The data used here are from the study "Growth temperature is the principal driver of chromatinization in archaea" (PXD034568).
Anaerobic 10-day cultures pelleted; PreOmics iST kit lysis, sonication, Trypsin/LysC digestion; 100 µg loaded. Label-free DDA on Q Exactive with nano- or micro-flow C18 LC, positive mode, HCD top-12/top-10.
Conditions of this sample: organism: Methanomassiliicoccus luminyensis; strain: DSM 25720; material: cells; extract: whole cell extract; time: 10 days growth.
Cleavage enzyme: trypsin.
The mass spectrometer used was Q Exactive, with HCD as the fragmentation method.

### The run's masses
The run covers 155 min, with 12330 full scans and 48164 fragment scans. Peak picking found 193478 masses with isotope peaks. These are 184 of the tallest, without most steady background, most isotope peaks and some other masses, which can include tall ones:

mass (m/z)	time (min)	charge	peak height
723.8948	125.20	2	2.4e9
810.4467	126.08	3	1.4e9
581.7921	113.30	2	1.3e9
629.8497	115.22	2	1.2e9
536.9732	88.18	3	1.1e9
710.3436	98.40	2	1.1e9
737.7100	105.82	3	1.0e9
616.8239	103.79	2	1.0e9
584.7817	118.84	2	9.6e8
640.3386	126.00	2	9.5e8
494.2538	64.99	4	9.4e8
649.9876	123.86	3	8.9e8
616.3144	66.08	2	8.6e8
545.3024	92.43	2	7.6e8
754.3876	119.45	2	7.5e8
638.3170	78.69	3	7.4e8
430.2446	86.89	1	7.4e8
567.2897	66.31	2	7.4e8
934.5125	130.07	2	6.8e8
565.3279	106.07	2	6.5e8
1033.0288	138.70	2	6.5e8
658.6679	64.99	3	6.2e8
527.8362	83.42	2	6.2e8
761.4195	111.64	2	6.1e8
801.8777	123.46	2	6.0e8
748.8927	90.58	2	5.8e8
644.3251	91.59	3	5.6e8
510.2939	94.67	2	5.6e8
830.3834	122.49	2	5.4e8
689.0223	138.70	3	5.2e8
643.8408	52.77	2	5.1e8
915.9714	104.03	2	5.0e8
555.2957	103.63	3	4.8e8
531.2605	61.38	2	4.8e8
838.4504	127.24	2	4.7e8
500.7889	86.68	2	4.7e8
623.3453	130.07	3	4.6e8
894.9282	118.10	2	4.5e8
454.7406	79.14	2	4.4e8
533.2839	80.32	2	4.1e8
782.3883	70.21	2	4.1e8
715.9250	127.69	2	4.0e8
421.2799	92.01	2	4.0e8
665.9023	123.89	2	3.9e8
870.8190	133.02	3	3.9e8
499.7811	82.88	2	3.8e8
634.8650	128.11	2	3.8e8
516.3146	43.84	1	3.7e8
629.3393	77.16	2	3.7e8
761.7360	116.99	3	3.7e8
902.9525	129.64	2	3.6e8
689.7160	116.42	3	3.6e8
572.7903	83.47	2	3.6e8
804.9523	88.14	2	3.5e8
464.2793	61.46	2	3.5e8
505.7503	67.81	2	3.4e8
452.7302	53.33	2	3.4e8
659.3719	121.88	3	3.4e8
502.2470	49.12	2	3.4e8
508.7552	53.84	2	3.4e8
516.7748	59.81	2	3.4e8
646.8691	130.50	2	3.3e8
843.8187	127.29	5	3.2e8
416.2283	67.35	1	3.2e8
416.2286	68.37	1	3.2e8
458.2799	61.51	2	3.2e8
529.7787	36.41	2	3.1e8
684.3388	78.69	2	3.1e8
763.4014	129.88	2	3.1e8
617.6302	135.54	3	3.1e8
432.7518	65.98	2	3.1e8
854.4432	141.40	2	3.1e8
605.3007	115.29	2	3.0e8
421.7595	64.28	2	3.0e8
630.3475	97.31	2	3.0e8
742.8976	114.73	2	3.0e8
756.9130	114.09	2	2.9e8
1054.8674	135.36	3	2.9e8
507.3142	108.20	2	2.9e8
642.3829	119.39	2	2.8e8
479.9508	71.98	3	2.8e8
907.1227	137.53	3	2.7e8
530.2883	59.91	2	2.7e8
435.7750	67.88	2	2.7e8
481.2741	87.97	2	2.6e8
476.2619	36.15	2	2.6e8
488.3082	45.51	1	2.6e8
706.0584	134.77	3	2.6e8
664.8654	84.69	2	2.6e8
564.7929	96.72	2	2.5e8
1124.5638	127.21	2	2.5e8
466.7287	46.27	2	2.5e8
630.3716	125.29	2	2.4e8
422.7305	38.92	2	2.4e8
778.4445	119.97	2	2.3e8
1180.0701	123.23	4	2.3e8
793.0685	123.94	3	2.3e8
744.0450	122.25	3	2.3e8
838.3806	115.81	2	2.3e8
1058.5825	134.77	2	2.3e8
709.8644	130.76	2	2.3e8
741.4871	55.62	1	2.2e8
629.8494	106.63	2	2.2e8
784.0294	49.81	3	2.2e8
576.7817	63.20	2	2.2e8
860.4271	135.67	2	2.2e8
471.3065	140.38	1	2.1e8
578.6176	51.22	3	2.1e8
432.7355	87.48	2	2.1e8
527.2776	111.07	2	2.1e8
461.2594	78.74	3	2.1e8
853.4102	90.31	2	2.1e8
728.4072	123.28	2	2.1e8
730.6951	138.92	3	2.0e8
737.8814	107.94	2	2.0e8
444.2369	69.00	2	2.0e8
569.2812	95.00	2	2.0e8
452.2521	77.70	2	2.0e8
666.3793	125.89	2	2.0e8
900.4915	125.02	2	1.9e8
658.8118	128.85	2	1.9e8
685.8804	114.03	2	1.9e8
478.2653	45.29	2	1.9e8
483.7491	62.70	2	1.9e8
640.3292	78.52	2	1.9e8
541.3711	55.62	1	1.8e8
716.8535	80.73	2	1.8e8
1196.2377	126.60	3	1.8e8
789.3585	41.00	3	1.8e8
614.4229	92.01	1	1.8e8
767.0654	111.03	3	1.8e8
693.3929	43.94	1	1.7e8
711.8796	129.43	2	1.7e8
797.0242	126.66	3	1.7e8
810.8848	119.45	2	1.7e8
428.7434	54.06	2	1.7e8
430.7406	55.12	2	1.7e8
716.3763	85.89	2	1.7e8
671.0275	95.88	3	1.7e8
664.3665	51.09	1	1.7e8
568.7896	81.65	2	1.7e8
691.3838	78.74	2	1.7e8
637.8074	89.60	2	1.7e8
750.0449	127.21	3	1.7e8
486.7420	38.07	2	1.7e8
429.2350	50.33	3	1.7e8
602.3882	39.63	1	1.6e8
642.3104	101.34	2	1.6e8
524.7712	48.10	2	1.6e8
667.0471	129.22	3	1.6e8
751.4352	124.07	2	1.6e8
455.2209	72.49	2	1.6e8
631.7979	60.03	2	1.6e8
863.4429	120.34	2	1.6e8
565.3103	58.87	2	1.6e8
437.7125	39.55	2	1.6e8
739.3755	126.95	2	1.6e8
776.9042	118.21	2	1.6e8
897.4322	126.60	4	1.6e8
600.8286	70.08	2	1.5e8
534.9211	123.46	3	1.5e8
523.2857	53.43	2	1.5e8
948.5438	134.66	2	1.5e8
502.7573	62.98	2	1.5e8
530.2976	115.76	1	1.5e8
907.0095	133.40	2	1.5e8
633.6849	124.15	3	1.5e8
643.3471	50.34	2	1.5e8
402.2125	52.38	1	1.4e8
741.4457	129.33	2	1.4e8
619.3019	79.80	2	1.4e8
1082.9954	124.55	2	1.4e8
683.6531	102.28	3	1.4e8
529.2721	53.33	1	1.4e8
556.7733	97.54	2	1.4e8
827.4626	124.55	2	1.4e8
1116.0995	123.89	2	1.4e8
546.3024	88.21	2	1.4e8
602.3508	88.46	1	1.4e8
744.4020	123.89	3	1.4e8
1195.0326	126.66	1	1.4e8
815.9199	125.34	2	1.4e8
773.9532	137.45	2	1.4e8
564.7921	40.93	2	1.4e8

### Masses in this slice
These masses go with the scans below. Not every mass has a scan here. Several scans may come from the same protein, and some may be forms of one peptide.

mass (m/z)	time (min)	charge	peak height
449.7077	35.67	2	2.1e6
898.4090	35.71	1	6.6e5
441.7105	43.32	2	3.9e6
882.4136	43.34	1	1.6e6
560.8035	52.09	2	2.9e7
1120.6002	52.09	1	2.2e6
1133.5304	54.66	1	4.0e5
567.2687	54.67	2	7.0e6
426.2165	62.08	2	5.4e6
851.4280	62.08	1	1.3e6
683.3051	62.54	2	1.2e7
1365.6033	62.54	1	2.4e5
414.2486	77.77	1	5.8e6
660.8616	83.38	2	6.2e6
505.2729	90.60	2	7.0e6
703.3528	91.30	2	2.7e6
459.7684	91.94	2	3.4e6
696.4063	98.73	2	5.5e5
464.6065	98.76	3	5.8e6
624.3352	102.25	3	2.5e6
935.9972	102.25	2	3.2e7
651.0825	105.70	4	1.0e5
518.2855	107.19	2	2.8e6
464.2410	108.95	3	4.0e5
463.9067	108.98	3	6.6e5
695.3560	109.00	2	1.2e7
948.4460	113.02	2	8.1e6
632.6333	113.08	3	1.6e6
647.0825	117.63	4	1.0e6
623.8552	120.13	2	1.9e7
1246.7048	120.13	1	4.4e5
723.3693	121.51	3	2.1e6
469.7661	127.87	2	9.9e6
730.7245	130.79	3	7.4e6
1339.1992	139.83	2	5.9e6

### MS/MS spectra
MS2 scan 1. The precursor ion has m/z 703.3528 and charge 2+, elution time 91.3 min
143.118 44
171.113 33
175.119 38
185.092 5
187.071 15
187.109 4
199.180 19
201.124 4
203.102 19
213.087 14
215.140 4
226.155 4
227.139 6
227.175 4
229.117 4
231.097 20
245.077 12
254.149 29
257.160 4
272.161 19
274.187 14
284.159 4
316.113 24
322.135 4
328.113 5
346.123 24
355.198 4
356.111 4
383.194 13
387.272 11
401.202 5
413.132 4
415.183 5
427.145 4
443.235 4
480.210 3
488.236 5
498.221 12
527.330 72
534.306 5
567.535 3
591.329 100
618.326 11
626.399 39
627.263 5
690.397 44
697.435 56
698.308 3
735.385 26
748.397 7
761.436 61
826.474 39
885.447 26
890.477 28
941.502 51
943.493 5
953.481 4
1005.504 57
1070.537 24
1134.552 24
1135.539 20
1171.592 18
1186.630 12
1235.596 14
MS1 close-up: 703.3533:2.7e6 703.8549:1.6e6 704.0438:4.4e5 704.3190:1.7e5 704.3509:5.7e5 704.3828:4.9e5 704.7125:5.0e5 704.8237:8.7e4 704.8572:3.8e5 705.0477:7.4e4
Fragment annotation: y5 591.329, y5-64 527.330, y7 761.436, y9 1005.504, y7-64 697.435, y9-64 941.502, a2 143.118, y6 690.397, y6-64 626.399, y8-64 826.474, y1 175.119, b2 171.113, b3-18 254.149, y8 890.477, y10 1134.552, int(DEA) 316.113, int(TED) 346.123, int(TE) 231.097, int(TE-28) 203.102, b3 272.161, y11-64 1171.592, int(TE-18) 213.087, y11 1235.596, y2 274.187, b4-18 383.194, int(ED) 245.077, b5-18 498.221, y3 387.272, int(TED-18) 328.113, y4 534.306, b6-18 627.263, b4 401.202, int(DEAV) 415.183, y2-17 257.160, int(LT) 215.140
Interpretation: GLTEDEAVGM[Oxidation]IVR
Estimated probability: 99%
Protein: SUF system FeS cluster assembly SufBD core domain-containing protein (MMINT_15480, R9T877, Methanomassiliicoccus intestinalis)

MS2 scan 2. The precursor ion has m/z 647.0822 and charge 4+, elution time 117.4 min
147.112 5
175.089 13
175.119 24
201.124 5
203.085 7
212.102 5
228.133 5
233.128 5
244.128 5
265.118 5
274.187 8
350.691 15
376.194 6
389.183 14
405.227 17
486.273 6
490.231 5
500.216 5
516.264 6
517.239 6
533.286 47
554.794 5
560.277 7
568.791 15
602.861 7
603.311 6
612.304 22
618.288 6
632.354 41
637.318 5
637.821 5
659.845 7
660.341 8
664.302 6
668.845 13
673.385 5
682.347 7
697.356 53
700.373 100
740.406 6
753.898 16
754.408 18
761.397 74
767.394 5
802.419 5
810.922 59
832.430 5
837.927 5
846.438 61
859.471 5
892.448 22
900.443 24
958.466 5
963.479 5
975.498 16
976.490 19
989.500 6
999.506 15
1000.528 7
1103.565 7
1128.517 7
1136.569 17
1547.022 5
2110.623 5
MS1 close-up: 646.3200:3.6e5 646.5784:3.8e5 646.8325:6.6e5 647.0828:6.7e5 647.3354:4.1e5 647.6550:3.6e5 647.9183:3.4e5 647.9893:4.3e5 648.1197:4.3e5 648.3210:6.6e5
Fragment annotation: b13^2 697.356, y1 175.119, b8 900.443, b11^2 612.304, b10 1136.569, b14^2 753.898, b10^2 568.791, b9 999.506, b12^2 668.845, b12-18^2+i 660.341, b10-17^2 560.277, b12-18^2 659.845
Interpretation: TLRDGIEDVHSLGLTAMEVQ[Deamidated]MLR
Estimated probability: 80%
Next best: TLRDGIEDVHSLGLTAMEVQMLR selected as M+1 (10%)
Deamidation and a 13C precursor both add about 1 Da.
Protein: Xylose isomerase domain protein TIM barrel (MMINT_16590, R9TB69, Methanomassiliicoccus intestinalis)

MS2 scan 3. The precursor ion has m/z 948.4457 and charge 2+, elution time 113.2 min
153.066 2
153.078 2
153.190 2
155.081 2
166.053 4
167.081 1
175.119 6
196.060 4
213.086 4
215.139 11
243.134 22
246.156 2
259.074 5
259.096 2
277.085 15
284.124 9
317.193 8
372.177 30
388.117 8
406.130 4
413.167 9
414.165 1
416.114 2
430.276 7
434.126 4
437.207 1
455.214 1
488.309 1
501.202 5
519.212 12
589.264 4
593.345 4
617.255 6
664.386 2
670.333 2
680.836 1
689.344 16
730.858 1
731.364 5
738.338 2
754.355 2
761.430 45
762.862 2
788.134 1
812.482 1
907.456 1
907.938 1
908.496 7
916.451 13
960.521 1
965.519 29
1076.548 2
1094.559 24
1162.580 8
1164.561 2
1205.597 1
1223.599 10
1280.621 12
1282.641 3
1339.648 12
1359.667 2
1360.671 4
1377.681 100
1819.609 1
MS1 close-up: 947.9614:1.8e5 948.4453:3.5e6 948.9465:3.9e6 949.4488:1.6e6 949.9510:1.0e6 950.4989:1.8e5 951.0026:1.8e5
Fragment annotation: y7 761.430, b3 372.177, b2 243.134, a2 215.139, int(PGEE) 413.167, int(PGE) 284.124, y3 317.193, y4 430.276, y1 175.119, y5 593.345, y14^2 762.862, y2 246.156, y14-17^2 754.355
Interpretation: LEEMPGEEGYPAYLAAR
Estimated probability: 99%
Protein: A-type ATP synthase subunit A (atpA, Q48332, Haloferax volcanii)

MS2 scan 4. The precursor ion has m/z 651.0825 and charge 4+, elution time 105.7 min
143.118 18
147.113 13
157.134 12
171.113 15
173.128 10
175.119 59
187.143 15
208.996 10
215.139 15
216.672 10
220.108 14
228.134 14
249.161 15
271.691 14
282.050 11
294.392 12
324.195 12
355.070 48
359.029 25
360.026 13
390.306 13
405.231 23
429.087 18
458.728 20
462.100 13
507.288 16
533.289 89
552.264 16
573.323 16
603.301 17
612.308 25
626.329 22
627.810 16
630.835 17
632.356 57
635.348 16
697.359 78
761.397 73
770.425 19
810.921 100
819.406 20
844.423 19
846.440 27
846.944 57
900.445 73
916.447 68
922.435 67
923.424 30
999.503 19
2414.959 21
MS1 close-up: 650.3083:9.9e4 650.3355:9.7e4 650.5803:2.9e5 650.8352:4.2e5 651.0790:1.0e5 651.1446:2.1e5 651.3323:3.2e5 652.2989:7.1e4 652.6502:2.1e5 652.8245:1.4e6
Fragment annotation: b13^2 697.359, b8 900.445, y7 922.435, y1 175.119, b11^2 612.308, b9 999.503, b11-18^2 603.301, b2 215.139, a2 187.143
Interpretation: TLRDGIEDVHSLGLTAMEVQM[Oxidation]LR selected as M+1
Estimated probability: 40%
Next best: TLRDGIEDVHSLGLTAM[Oxidation]EVQMLR selected as M+1 (30%); TLRDGIEDVHSLGLTAM[Oxidation]EVQ[Deamidated]MLR (15%)
Protein: Xylose isomerase domain protein TIM barrel (MMINT_16590, R9TB69, Methanomassiliicoccus intestinalis)

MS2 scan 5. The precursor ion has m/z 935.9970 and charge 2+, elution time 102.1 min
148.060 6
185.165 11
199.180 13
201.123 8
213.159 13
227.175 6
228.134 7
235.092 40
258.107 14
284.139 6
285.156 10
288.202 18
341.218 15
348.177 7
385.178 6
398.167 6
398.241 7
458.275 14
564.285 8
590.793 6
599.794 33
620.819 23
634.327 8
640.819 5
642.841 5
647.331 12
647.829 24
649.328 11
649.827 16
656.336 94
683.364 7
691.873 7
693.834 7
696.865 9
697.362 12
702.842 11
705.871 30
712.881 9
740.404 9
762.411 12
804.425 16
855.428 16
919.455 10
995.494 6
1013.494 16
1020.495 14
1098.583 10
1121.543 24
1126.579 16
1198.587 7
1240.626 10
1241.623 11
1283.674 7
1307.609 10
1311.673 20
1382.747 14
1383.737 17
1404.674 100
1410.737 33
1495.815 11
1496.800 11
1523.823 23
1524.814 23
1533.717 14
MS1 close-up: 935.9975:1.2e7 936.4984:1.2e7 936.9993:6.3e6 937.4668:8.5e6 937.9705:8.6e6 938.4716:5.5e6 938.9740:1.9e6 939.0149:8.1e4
Fragment annotation: b13^2 656.336, y2 235.092, b14 1410.737, b14^2 705.871, b13-17^2 647.829, b15+i 1524.814, b15 1523.823, b12^2 620.819, b13 1311.673, b11 1126.579, b10 1013.494, b8 855.428, b4 458.275, int(VL) 213.159, int(LI-28) 199.180, b13-18^2 647.331, b14-17^2 697.362, b15^2 762.411, a15 1495.815, y12-18 1241.623, int(VL-28) 185.165, a11 1098.583, b12 1240.626, int(NAV) 285.156, b7 740.404, b14-18^2 696.865, b2 201.123, a13 1283.674, int(INAV) 398.241, y3 348.177, int(IN) 228.134, b10-18 995.494, int(PGQD) 398.167, int(LI) 227.175, y1 148.060
Interpretation: VTSR[Methyl]PGQDGTINAVLISE
Estimated probability: 85%
Protein: Small ribosomal subunit protein eS8 (rps8e, R9T5M8, Methanomassiliicoccus intestinalis)

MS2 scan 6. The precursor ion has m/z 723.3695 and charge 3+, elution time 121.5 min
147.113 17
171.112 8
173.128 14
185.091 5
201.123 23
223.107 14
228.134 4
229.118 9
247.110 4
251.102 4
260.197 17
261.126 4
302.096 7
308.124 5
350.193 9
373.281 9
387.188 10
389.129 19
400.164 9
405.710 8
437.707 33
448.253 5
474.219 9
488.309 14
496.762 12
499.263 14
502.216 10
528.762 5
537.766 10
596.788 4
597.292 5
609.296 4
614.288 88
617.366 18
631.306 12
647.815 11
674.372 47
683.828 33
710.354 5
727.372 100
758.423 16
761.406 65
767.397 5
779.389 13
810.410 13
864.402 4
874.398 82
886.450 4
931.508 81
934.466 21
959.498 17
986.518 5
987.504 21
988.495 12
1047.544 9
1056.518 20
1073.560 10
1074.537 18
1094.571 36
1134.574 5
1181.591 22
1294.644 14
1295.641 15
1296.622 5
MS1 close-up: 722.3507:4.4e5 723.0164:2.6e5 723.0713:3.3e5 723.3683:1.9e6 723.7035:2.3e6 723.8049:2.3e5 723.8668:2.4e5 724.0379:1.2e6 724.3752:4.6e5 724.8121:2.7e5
Fragment annotation: y9 931.508, y7 761.406, y6 674.372, y10 1094.571, int(SGED) 389.129, y1 147.113, y2 260.197, y4 488.309, int(LSGE) 387.188, y3 373.281, int(GED) 302.096, int(SYG) 308.124
Interpretation: N[Deamidated]RLDEIMISYGLSGEDILK selected as M+1
Estimated probability: 65%
Next best: NRLDEIMISYGLSGEDILK selected as M+2 (20%)
Deamidation and a 13C precursor both add about 1 Da.
Protein: Replication factor C small subunit (rfcS, A0A8J8TFK4, Candidatus Methanomassiliicoccus)

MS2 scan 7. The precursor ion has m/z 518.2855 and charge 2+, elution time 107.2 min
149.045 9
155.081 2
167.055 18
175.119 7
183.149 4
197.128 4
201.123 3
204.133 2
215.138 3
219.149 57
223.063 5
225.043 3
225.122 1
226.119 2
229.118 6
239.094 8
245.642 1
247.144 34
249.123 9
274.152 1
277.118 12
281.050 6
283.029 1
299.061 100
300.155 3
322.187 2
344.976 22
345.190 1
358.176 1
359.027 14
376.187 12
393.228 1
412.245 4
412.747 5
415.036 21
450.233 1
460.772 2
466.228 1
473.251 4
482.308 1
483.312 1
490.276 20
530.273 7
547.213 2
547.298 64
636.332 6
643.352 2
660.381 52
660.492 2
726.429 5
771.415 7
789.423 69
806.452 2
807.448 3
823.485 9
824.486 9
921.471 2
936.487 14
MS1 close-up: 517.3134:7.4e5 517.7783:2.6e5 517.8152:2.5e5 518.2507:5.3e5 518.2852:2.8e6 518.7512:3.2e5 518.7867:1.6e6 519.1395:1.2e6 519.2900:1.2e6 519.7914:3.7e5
Fragment annotation: y7 789.423, y5 547.298, a2 219.149, y6 660.381, b2 247.144, y4 490.276, y8 936.487, b3 376.187, int(FE) 277.118, int(FE-28) 249.123, y1 175.119, y5-17 530.273, y7-18 771.415, y4-17 473.251, int(EIG) 300.155, int(GPA) 226.119, y2 322.187, int(GP) 155.081, y4^2 245.642, y5^2 274.152, b3-18 358.176, y3 393.228
Interpretation: VFEIGPAFR
Estimated probability: 99%
Protein: Aspartate--tRNA(Asp) ligase (aspC, R9T6A7, Methanomassiliicoccus intestinalis)

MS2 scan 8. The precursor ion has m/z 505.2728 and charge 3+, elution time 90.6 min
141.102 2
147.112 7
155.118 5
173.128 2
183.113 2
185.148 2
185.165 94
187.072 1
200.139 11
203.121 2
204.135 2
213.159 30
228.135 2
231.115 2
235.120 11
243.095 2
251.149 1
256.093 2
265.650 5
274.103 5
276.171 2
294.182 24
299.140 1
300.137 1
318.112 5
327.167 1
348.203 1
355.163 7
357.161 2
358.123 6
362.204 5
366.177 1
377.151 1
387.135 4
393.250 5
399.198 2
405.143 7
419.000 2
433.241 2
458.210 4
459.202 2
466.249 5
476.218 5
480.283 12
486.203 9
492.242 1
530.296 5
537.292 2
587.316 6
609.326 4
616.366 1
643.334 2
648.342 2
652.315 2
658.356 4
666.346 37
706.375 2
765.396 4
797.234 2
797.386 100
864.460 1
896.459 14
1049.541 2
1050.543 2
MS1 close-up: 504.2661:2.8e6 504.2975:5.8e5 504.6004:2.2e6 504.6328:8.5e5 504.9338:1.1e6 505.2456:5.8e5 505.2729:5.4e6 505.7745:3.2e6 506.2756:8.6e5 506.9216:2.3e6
Fragment annotation: a2 200.139, y1 147.112, y7 587.316, y6^2 265.650, y4 362.204, y6 530.296, y14^3 466.249, y8 658.356, y5 433.241, y11+i 1050.543, y2 204.135, y11 1049.541, b2 228.135, b6 706.375
Interpretation: NLPHLMFAGPAGTGK selected as M+3
Estimated probability: 90%
Protein: Replication factor C small subunit (rfcS, A0A8J8TFK4, Candidatus Methanomassiliicoccus)

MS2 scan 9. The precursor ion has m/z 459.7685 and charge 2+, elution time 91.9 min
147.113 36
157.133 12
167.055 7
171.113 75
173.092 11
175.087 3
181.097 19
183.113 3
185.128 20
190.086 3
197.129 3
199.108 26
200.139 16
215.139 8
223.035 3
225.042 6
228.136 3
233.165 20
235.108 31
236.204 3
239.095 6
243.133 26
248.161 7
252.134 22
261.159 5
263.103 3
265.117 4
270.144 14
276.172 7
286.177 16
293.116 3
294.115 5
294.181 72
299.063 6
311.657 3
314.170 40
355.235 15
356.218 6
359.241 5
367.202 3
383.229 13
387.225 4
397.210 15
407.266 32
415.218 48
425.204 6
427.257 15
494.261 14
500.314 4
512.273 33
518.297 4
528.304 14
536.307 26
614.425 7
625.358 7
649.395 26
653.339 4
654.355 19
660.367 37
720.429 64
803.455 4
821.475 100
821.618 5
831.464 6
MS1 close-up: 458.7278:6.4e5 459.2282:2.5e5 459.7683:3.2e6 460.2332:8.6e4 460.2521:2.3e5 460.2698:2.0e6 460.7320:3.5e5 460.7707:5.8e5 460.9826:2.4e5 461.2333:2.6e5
Fragment annotation: y7 821.475, a2 171.113, y2 294.181, y6 720.429, int(TAIE) 415.218, int(AIE) 314.170, y1 147.113, b5 512.273, y3 407.266, b2 199.108, y4 536.307, y5 649.395, int(IE) 243.133, b3-18 252.134, int(AI) 185.128, int(IF-28) 233.165, b2-18 181.097, int(TAI) 286.177, int(AIEI) 427.257, a4 355.235, b3 270.144, b5-18 494.261, b4 383.229, int(AI-28) 157.133, int(TA) 173.092, int(IE-28) 215.139, y2-18 276.172, b6 625.358, int(IEI) 356.218, int(IF) 261.159, y4-18 518.297
Interpretation: PTAIEIFK
Estimated probability: 99%
Protein: Acetyl-CoA decarbonylase/synthase complex subunit gamma (MMINT_19120, R9T953, Methanomassiliicoccus intestinalis)

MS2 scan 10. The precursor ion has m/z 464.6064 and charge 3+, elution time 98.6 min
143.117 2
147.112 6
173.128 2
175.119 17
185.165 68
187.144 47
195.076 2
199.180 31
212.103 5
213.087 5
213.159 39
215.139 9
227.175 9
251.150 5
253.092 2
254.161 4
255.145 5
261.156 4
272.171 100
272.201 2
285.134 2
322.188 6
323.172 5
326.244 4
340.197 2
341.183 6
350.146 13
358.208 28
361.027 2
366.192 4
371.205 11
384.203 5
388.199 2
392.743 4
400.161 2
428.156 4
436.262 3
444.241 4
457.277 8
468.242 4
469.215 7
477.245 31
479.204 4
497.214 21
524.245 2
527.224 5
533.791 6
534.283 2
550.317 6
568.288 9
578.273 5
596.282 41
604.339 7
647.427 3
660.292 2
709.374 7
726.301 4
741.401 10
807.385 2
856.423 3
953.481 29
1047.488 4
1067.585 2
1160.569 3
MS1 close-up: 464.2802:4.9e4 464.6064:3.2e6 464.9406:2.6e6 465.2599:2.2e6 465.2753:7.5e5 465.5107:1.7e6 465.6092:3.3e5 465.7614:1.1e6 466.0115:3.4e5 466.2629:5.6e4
Fragment annotation: a2 185.165, int(PDHFV) 596.282, b2 213.159, y8^2 477.245, y8 953.481, y3 358.208, int(PDHF) 497.214, int(PDH) 350.146, y6^2 371.205, y6 741.401, y4 457.277, y5 604.339, y9^2 533.791, y1 147.112, y3-17 341.183, int(HFV) 384.203, y8-18^2 468.242, y2 261.156, b3 326.244, y7 856.423, y3-18 340.197, int(DHF) 400.161
Interpretation: IVLIPDHFVPNK
Estimated probability: 99%
Protein: 3-isopropylmalate dehydratase large subunit (leuC, R9T7J3, Methanomassiliicoccus intestinalis)

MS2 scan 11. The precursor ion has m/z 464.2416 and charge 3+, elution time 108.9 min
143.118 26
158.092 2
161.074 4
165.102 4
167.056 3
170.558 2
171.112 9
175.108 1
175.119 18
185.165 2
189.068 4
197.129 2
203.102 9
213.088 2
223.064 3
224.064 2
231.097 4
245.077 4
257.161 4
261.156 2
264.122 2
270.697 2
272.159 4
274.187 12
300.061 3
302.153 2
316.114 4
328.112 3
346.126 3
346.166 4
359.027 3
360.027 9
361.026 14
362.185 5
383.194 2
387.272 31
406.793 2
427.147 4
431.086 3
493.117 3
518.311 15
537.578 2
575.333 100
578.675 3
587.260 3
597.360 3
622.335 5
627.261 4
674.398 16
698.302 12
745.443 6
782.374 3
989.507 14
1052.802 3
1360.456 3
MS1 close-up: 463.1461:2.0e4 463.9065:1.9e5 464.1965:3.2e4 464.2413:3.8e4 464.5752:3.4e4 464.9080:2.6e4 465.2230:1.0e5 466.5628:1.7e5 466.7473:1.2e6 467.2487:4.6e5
Fragment annotation: y5 575.333, y3 387.272, a2 143.118, y1 175.119, y6 674.398, y4 518.311, y9 989.507, b7-18 698.302, y2 274.187, int(TE-28) 203.102, b2 171.112, y7 745.443, y2-17 257.161, int(TE) 231.097, int(GM) 189.068, int(ED) 245.077, b6-18 627.261, int(GM-28) 161.074, b3 272.159, int(DEA) 316.114, int(TED) 346.126, int(TED-18) 328.112, b4-18 383.194, int(GMI) 302.153, int(TE-18) 213.088, y1-17 158.092
Interpretation: GLTEDEAVGMIVR selected as M+1
Estimated probability: 99%
Protein: SUF system FeS cluster assembly SufBD core domain-containing protein (MMINT_15480, R9T877, Methanomassiliicoccus intestinalis)

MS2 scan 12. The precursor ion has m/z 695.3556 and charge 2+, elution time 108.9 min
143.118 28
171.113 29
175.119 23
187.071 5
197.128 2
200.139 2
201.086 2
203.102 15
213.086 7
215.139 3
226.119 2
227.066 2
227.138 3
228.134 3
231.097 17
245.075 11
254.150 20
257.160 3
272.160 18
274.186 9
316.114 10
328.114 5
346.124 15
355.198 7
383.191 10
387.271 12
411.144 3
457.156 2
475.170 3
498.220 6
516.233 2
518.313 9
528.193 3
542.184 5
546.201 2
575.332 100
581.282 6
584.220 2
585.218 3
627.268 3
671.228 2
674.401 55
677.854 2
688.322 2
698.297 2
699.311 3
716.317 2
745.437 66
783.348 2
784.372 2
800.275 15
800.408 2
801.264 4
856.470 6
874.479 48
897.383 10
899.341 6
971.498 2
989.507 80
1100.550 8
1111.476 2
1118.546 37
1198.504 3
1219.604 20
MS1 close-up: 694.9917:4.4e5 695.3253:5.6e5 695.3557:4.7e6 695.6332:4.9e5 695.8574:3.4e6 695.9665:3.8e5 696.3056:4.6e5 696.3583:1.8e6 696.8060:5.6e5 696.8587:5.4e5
Compared with scan 1, this peptide measures about 15.99 Da lighter. Recurring here: scan 1's b2, b3, y1, y2 and y3. Moved by the same mass: scan 1's y4 to 518.313, y5 to 575.332, y6 to 674.401, y7 to 745.437, y8 to 874.479.
Fragment annotation: y5 575.332, y9 989.507, y7 745.437, y6 674.401, y8 874.479, y10 1118.546, b2 171.113, a2 143.118, y1 175.119, y11 1219.604, b3-18 254.150, b3 272.160, int(TE) 231.097, int(TED) 346.124, int(TE-28) 203.102, y3 387.271, int(ED) 245.075, b4-18 383.191, int(DEA) 316.114, y4 518.313, y2 274.186, int(TE-18) 213.086, y8-18 856.470, b5-18 498.220, int(TED-18) 328.114, y2-17 257.160, int(TEDE) 475.170, int(LT) 215.139, int(AVG) 228.134, b7-18 698.297, int(EA) 201.086, b5 516.233, y9-18 971.498, int(LT-18) 197.128, int(ED-18) 227.066
Interpretation: GLTEDEAVGMIVR
Estimated probability: 99%
Protein: SUF system FeS cluster assembly SufBD core domain-containing protein (MMINT_15480, R9T877, Methanomassiliicoccus intestinalis)

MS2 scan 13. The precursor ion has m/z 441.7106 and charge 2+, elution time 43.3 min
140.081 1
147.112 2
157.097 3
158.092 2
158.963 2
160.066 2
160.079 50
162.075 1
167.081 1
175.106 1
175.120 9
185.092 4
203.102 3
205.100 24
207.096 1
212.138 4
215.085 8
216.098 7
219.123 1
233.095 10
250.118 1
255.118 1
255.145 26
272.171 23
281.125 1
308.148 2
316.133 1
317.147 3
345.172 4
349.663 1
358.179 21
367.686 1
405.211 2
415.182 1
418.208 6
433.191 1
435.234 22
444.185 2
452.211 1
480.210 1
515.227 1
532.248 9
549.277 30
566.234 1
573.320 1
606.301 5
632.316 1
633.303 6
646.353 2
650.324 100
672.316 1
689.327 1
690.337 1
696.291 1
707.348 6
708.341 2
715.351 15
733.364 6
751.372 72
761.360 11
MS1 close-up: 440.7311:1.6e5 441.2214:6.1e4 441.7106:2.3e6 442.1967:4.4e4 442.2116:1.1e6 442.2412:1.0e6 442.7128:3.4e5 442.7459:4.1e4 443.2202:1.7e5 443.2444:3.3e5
Fragment annotation: y5 650.324, y6 751.372, y4 549.277, y2-17 255.145, a2 205.100, y2 272.171, y3 435.234, b2 233.095, y4-17 532.248, y1 175.120, b2-18 215.085, int(TN) 216.098, y6-18 733.364, y5-17 633.303, y3-17 418.208, int(TT-18) 185.092, int(TTN) 317.147, int(TT) 203.102, y1-17 158.092, precursor-17^2 433.191, y5-18 632.316, int(TT-28) 175.106, b3-18 316.133, int(TTNY) 480.210
Interpretation: MTTNYPR
Estimated probability: 99%
Protein: NADH-ubiquinone oxidoreductase chain D (MMALV_01980, M9SAZ5, Methanomethylophilus alvi)

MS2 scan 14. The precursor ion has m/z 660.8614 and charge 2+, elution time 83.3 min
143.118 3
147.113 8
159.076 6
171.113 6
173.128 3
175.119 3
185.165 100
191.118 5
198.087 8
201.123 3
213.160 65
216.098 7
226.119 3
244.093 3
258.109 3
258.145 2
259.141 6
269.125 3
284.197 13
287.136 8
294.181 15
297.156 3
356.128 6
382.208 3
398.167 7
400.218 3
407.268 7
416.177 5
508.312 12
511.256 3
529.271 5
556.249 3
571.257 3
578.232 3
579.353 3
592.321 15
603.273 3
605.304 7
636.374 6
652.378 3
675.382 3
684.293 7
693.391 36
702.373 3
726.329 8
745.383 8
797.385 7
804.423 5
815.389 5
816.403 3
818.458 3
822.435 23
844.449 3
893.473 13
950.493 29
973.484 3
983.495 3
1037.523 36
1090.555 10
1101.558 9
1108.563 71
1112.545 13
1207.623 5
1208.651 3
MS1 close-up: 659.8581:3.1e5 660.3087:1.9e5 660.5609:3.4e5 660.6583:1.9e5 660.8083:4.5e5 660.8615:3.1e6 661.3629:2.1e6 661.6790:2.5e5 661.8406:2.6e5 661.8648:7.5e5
Fragment annotation: a2 185.165, y12 1108.563, b2 213.160, y11 1037.523, y7 693.391, y10 950.493, y8 822.435, y2 294.181, y9 893.473, b3 284.197, y4 508.312, y12-18 1090.555, int(ASG-18) 198.087, y1 147.113, int(ASGA) 287.136, int(ASG) 216.098, y3 407.268, y6 636.374, int(AS) 159.076, int(VA) 171.113, y13 1207.623, y8-18 804.423, int(EGG) 244.093, int(VA-28) 143.118, int(GAE) 258.109, y7-18 675.382, y5 579.353, int(VAS) 258.145
Interpretation: IVASGAEGGATLFK
Estimated probability: 99%
Protein: Aspartate--tRNA(Asp) ligase (aspC, R9T6A7, Methanomassiliicoccus intestinalis)

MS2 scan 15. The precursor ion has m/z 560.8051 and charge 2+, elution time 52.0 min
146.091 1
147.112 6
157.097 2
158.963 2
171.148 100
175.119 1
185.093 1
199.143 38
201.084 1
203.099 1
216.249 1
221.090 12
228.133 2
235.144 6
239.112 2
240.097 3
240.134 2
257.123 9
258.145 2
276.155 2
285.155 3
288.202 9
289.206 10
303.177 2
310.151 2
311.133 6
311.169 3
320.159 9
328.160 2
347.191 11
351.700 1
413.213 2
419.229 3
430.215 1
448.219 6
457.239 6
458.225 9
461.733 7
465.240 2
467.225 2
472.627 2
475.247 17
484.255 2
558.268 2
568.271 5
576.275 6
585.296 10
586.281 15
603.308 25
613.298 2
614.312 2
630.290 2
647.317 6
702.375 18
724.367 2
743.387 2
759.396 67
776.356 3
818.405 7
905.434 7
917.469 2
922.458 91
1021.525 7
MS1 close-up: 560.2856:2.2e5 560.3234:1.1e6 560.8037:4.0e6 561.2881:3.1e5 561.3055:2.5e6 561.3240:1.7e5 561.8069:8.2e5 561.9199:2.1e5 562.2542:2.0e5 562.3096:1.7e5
Fragment annotation: a2 171.148, y8 922.458, y7 759.396, b2 199.143, y5 603.308, y6 702.375, y4 475.247, y5-17 586.281, int(YG) 221.090, y3 347.191, y5-18 585.296, int(QQ) 257.123, y4-17 458.225, int(VYG) 320.159, y8-17 905.434, y8^2 461.733, y9 1021.525, y1 147.112, int(YGVQ) 448.219, y4-18 457.239, b4 419.229, int(GVQ) 285.155, int(QQA) 328.160, int(GVQQ) 413.213, y2 276.155, int(GV) 157.097, y2-18 258.145, int(VQ) 228.133, int(AE) 201.084
Interpretation: VVYGVQQAEK
Estimated probability: 99%
Protein: LSU ribosomal protein L30e (MMINT_19590, R9T987, Methanomassiliicoccus intestinalis)

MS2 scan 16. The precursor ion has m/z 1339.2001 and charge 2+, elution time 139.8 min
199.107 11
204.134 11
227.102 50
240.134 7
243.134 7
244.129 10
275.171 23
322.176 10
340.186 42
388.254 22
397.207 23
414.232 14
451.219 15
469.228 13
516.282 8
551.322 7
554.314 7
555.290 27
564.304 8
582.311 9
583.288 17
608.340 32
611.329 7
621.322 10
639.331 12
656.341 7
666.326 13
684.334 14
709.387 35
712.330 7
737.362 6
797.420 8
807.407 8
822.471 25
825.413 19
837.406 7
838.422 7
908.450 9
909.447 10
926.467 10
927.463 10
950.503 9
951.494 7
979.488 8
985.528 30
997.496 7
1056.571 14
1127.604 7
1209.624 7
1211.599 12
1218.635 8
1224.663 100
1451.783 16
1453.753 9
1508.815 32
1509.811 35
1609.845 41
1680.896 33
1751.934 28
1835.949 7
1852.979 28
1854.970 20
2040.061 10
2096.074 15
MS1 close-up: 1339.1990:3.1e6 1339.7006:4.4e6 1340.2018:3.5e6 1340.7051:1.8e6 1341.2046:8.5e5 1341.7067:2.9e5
Fragment annotation: b13 1224.663, b16 1509.811, b22-17 2096.074, b8 684.334, b8-18 666.326, y4 564.304
Interpretation: NGVPSASARTLAVIGDLKGMSSEFLR selected as M+1
Estimated probability: 50%
Next best: ASLDRIEAERPVETALSHPWDRK selected as M+1 (15%)
Another sequence also explains some of the peaks.
Protein: Homocysteine biosynthesis enzyme sulfur-incorporation domain-containing protein (MMINT_14480, R9TAR5, Methanomassiliicoccus intestinalis), if the peptide is right

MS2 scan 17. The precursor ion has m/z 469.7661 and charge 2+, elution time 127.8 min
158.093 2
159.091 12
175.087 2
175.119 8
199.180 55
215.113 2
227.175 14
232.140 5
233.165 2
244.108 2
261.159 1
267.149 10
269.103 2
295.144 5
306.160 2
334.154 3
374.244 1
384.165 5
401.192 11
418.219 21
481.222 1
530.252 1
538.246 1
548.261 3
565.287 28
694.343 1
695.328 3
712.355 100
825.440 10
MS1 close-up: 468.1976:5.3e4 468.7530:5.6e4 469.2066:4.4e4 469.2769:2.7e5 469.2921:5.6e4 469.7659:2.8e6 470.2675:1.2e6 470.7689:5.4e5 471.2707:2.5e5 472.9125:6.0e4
Fragment annotation: y5 712.355, a2 199.180, y4 565.287, b2 227.175, y6 825.440, y1 175.119, y5-17 695.328, y4-17 548.261, int(IF-28) 233.165, y1-17 158.093, int(IF) 261.159, int(FRSM[Oxidation]) 538.246, y5-18 694.343, b3 374.244
Interpretation: IIFRSM[Oxidation]R
Estimated probability: 75%
Protein: Tricorn protease (CPM_0003, A0A1R4A4K4, Cuniculiplasma divulgatum), if the peptide is right

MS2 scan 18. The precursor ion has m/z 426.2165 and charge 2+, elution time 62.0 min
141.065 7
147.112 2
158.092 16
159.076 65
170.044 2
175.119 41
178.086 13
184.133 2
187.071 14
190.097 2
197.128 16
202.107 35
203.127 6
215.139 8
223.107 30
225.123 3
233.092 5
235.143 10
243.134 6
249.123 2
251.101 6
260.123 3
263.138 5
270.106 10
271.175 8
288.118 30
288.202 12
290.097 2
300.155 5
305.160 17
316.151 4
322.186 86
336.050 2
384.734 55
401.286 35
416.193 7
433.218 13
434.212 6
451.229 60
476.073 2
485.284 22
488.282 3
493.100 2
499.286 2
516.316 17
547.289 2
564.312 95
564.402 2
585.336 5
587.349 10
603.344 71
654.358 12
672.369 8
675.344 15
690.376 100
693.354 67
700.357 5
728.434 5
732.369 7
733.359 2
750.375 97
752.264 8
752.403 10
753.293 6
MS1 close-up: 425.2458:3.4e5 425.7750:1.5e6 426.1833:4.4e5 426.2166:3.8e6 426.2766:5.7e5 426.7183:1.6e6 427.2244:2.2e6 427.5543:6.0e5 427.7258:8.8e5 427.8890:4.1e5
Fragment annotation: y6 750.375, y4 564.312, y2 322.186, y5 693.354, b2 159.076, y3 451.229, y1 175.119, b3 288.118, y2-17 305.160, y1-17 158.092, y5-18 675.344, int(GE) 187.071, y3-18 433.218, b3-18 270.106, int(EI-28) 215.139, b2-18 141.065, y6-18 732.369, int(EI) 243.134, int(GEI) 300.155, a3 260.123, int(EI-18) 225.123, y4-17 547.289
Interpretation: TGEIEFR
Estimated probability: 99%
Protein: Replication factor C small subunit (rfcS, A0A8J8TFK4, Candidatus Methanomassiliicoccus)

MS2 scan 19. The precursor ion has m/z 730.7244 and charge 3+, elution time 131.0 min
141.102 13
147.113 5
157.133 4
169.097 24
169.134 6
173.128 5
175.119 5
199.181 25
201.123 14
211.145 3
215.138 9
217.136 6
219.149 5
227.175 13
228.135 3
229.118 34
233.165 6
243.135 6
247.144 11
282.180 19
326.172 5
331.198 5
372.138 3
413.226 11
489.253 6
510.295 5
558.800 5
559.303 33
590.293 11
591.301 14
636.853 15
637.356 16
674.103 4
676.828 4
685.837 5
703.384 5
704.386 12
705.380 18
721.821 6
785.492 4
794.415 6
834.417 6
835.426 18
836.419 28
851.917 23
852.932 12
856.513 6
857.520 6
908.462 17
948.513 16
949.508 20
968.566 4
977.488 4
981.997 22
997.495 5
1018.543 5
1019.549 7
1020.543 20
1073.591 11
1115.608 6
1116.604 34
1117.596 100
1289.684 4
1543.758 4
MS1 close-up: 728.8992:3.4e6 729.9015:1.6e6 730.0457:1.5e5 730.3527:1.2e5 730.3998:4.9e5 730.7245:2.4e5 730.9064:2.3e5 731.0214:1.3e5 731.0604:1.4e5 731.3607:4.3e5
Fragment annotation: a2 199.181, y16^2 851.917, y18^2 981.997, y17^2 908.462, y12^2+i 637.356, y12^2 636.853, b2 227.175, y15^2 794.415, y1 175.119
Interpretation: IIFLDEADALTSDAQAALRR selected as M+1
Estimated probability: 90%
Protein: Replication factor C small subunit (rfcS, A0A8J8TFK4, Candidatus Methanomassiliicoccus)

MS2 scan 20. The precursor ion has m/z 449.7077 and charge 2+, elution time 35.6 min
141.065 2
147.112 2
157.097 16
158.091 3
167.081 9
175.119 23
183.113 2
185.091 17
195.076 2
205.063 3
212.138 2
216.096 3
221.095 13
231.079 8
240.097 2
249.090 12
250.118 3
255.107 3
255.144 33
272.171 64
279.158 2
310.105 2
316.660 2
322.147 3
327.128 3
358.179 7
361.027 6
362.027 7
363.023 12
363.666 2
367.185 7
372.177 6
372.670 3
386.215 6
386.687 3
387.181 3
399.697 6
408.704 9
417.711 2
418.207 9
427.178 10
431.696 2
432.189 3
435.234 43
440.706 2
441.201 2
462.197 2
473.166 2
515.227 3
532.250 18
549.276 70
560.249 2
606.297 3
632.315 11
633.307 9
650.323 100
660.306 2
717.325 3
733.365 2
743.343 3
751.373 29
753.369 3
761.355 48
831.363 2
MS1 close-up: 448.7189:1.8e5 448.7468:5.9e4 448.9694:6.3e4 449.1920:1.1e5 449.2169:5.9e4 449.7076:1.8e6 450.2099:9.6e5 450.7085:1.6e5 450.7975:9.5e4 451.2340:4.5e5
Against scan 13, this peptide measures about 15.99 Da heavier. The peaks in common include scan 13's y1, y2, y3, y4, y5 and y6. Shifted by that mass: scan 13's b2 to 249.090.
Fragment annotation: y5 650.323, y4 549.276, y2 272.171, y3 435.234, y2-17 255.144, y6 751.373, y1 175.119, y4-17 532.250, b2-64 185.091, a2 221.095, b2 249.090, y5-18 632.315, y3-17 418.207, b2-18 231.079, y6-18^2 367.185, y1-17 158.091, int(TN) 216.096, y6-18 733.365, precursor-18^2 440.706, y5-18^2 316.660
Interpretation: M[Oxidation]TTNYPR
Estimated probability: 99%
Protein: NADH-ubiquinone oxidoreductase chain D (MMALV_01980, M9SAZ5, Methanomethylophilus alvi)

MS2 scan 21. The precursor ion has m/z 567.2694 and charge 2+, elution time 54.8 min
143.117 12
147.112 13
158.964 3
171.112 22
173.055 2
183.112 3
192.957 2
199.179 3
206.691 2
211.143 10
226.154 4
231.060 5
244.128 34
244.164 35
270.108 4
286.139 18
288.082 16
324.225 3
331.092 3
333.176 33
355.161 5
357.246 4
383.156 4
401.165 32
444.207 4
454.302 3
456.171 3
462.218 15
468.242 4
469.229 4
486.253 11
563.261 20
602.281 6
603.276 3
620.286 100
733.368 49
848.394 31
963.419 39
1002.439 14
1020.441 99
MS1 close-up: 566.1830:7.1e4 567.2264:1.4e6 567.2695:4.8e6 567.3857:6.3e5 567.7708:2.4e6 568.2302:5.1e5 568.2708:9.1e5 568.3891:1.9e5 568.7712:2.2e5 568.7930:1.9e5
Fragment annotation: y6 620.286, y10 1020.441, y7 733.368, y9 963.419, y3 333.176, b4 401.165, y8 848.394, b2 171.112, y5 563.261, b3 286.139, int(GDD) 288.082, y4 462.218, y10-18 1002.439, y1 147.112, a2 143.117, y6-18 602.281, int(DD) 231.060, y4-18 444.207, b4-18 383.156, int(GD) 173.055
Interpretation: LGDDLGTEGEK
Estimated probability: 99%
Protein: Aspartate--tRNA(Asp) ligase (aspC, R9T6A7, Methanomassiliicoccus intestinalis)

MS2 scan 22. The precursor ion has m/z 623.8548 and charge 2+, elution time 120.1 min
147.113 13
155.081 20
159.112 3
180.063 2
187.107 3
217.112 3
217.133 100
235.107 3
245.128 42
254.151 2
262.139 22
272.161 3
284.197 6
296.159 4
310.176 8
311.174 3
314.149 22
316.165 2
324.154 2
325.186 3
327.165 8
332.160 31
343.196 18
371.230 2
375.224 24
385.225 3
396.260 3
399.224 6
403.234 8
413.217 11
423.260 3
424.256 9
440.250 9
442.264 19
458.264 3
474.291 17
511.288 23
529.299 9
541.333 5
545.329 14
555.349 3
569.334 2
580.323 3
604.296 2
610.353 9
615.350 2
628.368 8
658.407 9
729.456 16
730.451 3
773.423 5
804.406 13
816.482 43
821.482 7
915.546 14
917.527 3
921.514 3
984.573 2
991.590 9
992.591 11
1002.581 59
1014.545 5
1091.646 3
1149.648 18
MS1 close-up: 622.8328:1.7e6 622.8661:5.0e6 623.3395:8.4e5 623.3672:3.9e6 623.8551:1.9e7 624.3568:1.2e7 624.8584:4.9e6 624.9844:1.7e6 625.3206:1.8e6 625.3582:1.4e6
Fragment annotation: a2 217.133, y10 1002.581, y8 816.482, b2 245.128, b3 332.160, y3 375.224, y2 262.139, b3-18 314.149, int(SALA) 343.196, y11 1149.648, y4 474.291, y7 729.456, y9 915.546, y5 545.329, y1 147.113, b4-18 413.217, y6 658.407, int(AVID) 399.224, int(LAV) 284.197, b8 773.423, int(SAL) 272.161, int(SV-28) 159.112, int(FS) 235.107, int(SV) 187.107, int(SAL-18) 254.151, int(VSAL) 371.230, y10-18 984.573
Interpretation: PFSVSALAVIDK
Estimated probability: 99%
Protein: LSU ribosomal protein L30e (MMINT_19590, R9T987, Methanomassiliicoccus intestinalis)

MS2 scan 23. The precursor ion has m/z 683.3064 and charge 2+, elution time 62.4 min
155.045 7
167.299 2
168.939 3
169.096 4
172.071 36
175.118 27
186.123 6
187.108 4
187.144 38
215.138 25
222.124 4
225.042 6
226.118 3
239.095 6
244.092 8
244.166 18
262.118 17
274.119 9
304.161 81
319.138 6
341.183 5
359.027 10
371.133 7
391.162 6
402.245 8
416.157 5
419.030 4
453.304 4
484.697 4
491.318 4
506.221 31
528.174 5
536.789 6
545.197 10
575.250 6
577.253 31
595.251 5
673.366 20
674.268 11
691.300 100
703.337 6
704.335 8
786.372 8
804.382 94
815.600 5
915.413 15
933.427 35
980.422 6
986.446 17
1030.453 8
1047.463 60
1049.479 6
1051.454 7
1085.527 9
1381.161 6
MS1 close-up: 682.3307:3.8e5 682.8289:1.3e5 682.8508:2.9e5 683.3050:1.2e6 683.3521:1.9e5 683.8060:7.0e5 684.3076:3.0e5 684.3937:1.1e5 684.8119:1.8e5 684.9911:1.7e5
Fragment annotation: y6 691.300, y7 804.382, y2 304.161, y9 1047.463, b2 172.071, y8 933.427, y5 577.253, y4 506.221, y1 175.118, int(NF) 262.118, y8-18 915.413, y6-17 674.268, b5-17 545.197, y9-17 1030.453, int(NE) 244.092, y7-18 786.372, b2-17 155.045, int(FNE) 391.162, b3 319.138, b4-17 416.157
Interpretation: GNFNELNASDER
Estimated probability: 99%
Protein: Replication factor C small subunit (rfcS, A0A8J8TFK4, Candidatus Methanomassiliicoccus)

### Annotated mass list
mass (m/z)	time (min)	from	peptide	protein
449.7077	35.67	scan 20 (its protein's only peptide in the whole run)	M[Oxidation]TTNYPR	NADH-ubiquinone oxidoreductase chain D (M9SAZ5) (rests on one peptide)
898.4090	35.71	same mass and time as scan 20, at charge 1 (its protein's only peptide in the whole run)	M[Oxidation]TTNYPR	NADH-ubiquinone oxidoreductase chain D (M9SAZ5) (rests on one peptide)
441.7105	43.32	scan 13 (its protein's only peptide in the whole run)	MTTNYPR	NADH-ubiquinone oxidoreductase chain D (M9SAZ5) (rests on one peptide)
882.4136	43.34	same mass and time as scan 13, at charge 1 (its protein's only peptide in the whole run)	MTTNYPR	NADH-ubiquinone oxidoreductase chain D (M9SAZ5) (rests on one peptide)
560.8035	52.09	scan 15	VVYGVQQAEK	LSU ribosomal protein L30e (R9T987)
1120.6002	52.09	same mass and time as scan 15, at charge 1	VVYGVQQAEK	LSU ribosomal protein L30e (R9T987)
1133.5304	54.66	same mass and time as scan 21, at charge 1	LGDDLGTEGEK	aspC
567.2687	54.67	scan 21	LGDDLGTEGEK	aspC
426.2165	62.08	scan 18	TGEIEFR	rfcS
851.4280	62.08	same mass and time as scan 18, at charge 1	TGEIEFR	rfcS
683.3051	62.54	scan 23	GNFNELNASDER	rfcS
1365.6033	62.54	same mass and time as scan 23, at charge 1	GNFNELNASDER	rfcS
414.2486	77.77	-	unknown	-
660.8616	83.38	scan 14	IVASGAEGGATLFK	aspC
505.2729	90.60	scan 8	NLPHLMFAGPAGTGK selected as M+3	rfcS
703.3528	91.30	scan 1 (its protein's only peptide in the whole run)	GLTEDEAVGM[Oxidation]IVR	SUF system FeS cluster assembly SufBD core domain-containing protein (R9T877) (rests on one peptide)
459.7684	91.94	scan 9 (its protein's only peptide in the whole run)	PTAIEIFK	Acetyl-CoA decarbonylase/synthase complex subunit gamma (R9T953) (rests on one peptide)
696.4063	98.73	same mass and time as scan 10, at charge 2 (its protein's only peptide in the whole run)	IVLIPDHFVPNK	leuC (rests on one peptide)
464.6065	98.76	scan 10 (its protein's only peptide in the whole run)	IVLIPDHFVPNK	leuC (rests on one peptide)
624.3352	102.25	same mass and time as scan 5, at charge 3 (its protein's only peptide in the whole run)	VTSR[Methyl]PGQDGTINAVLISE	rps8e (rests on one peptide)
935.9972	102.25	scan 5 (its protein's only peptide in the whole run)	VTSR[Methyl]PGQDGTINAVLISE	rps8e (rests on one peptide)
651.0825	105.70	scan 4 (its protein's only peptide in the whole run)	TLRDGIEDVHSLGLTAMEVQM[Oxidation]LR selected as M+1 (modification uncertain)	Xylose isomerase domain protein TIM barrel (R9TB69) (rests on one peptide)
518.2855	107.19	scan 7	VFEIGPAFR	aspC
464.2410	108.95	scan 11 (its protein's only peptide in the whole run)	GLTEDEAVGMIVR selected as M+1	SUF system FeS cluster assembly SufBD core domain-containing protein (R9T877) (rests on one peptide)
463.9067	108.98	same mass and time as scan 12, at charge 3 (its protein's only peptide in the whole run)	GLTEDEAVGMIVR	SUF system FeS cluster assembly SufBD core domain-containing protein (R9T877) (rests on one peptide)
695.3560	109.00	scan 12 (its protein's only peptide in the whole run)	GLTEDEAVGMIVR	SUF system FeS cluster assembly SufBD core domain-containing protein (R9T877) (rests on one peptide)
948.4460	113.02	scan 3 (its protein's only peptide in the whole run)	LEEMPGEEGYPAYLAAR	atpA (rests on one peptide)
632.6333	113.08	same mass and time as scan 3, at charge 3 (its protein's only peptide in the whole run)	LEEMPGEEGYPAYLAAR	atpA (rests on one peptide)
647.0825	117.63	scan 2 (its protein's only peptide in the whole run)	TLRDGIEDVHSLGLTAMEVQ[Deamidated]MLR (uncertain)	Xylose isomerase domain protein TIM barrel (R9TB69) (rests on one peptide)
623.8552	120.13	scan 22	PFSVSALAVIDK	LSU ribosomal protein L30e (R9T987)
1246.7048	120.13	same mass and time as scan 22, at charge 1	PFSVSALAVIDK	LSU ribosomal protein L30e (R9T987)
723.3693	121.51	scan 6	N[Deamidated]RLDEIMISYGLSGEDILK selected as M+1 (uncertain)	rfcS
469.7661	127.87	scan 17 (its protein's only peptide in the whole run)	IIFRSM[Oxidation]R (uncertain)	Tricorn protease (A0A1R4A4K4), if the peptide is right (rests on one peptide)
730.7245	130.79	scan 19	IIFLDEADALTSDAQAALRR selected as M+1	rfcS
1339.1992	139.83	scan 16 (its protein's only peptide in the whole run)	NGVPSASARTLAVIGDLKGMSSEFLR selected as M+1 (uncertain)	Homocysteine biosynthesis enzyme sulfur-incorporation domain-containing protein (R9TAR5), if the peptide is right (rests on one peptide)

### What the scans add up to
- Scans 6, 8, 18, 19 and 23: 5 peptides of Replication factor C small subunit (rfcS, A0A8J8TFK4, Candidatus Methanomassiliicoccus). These scans cover residues 35-49, 67-78, 103-122, 246-264 and 287-293 of its 323 residues.
- Scans 7, 14 and 21: 3 peptides of Aspartate--tRNA(Asp) ligase (aspC, R9T6A7, Methanomassiliicoccus intestinalis). These scans cover residues 167-180, 209-217 and 304-314 of its 439 residues.
- Scans 15 and 22: 2 peptides of LSU ribosomal protein L30e (MMINT_19590, R9T987, Methanomassiliicoccus intestinalis). These scans cover residues 17-26 and 73-84 of its 92 residues.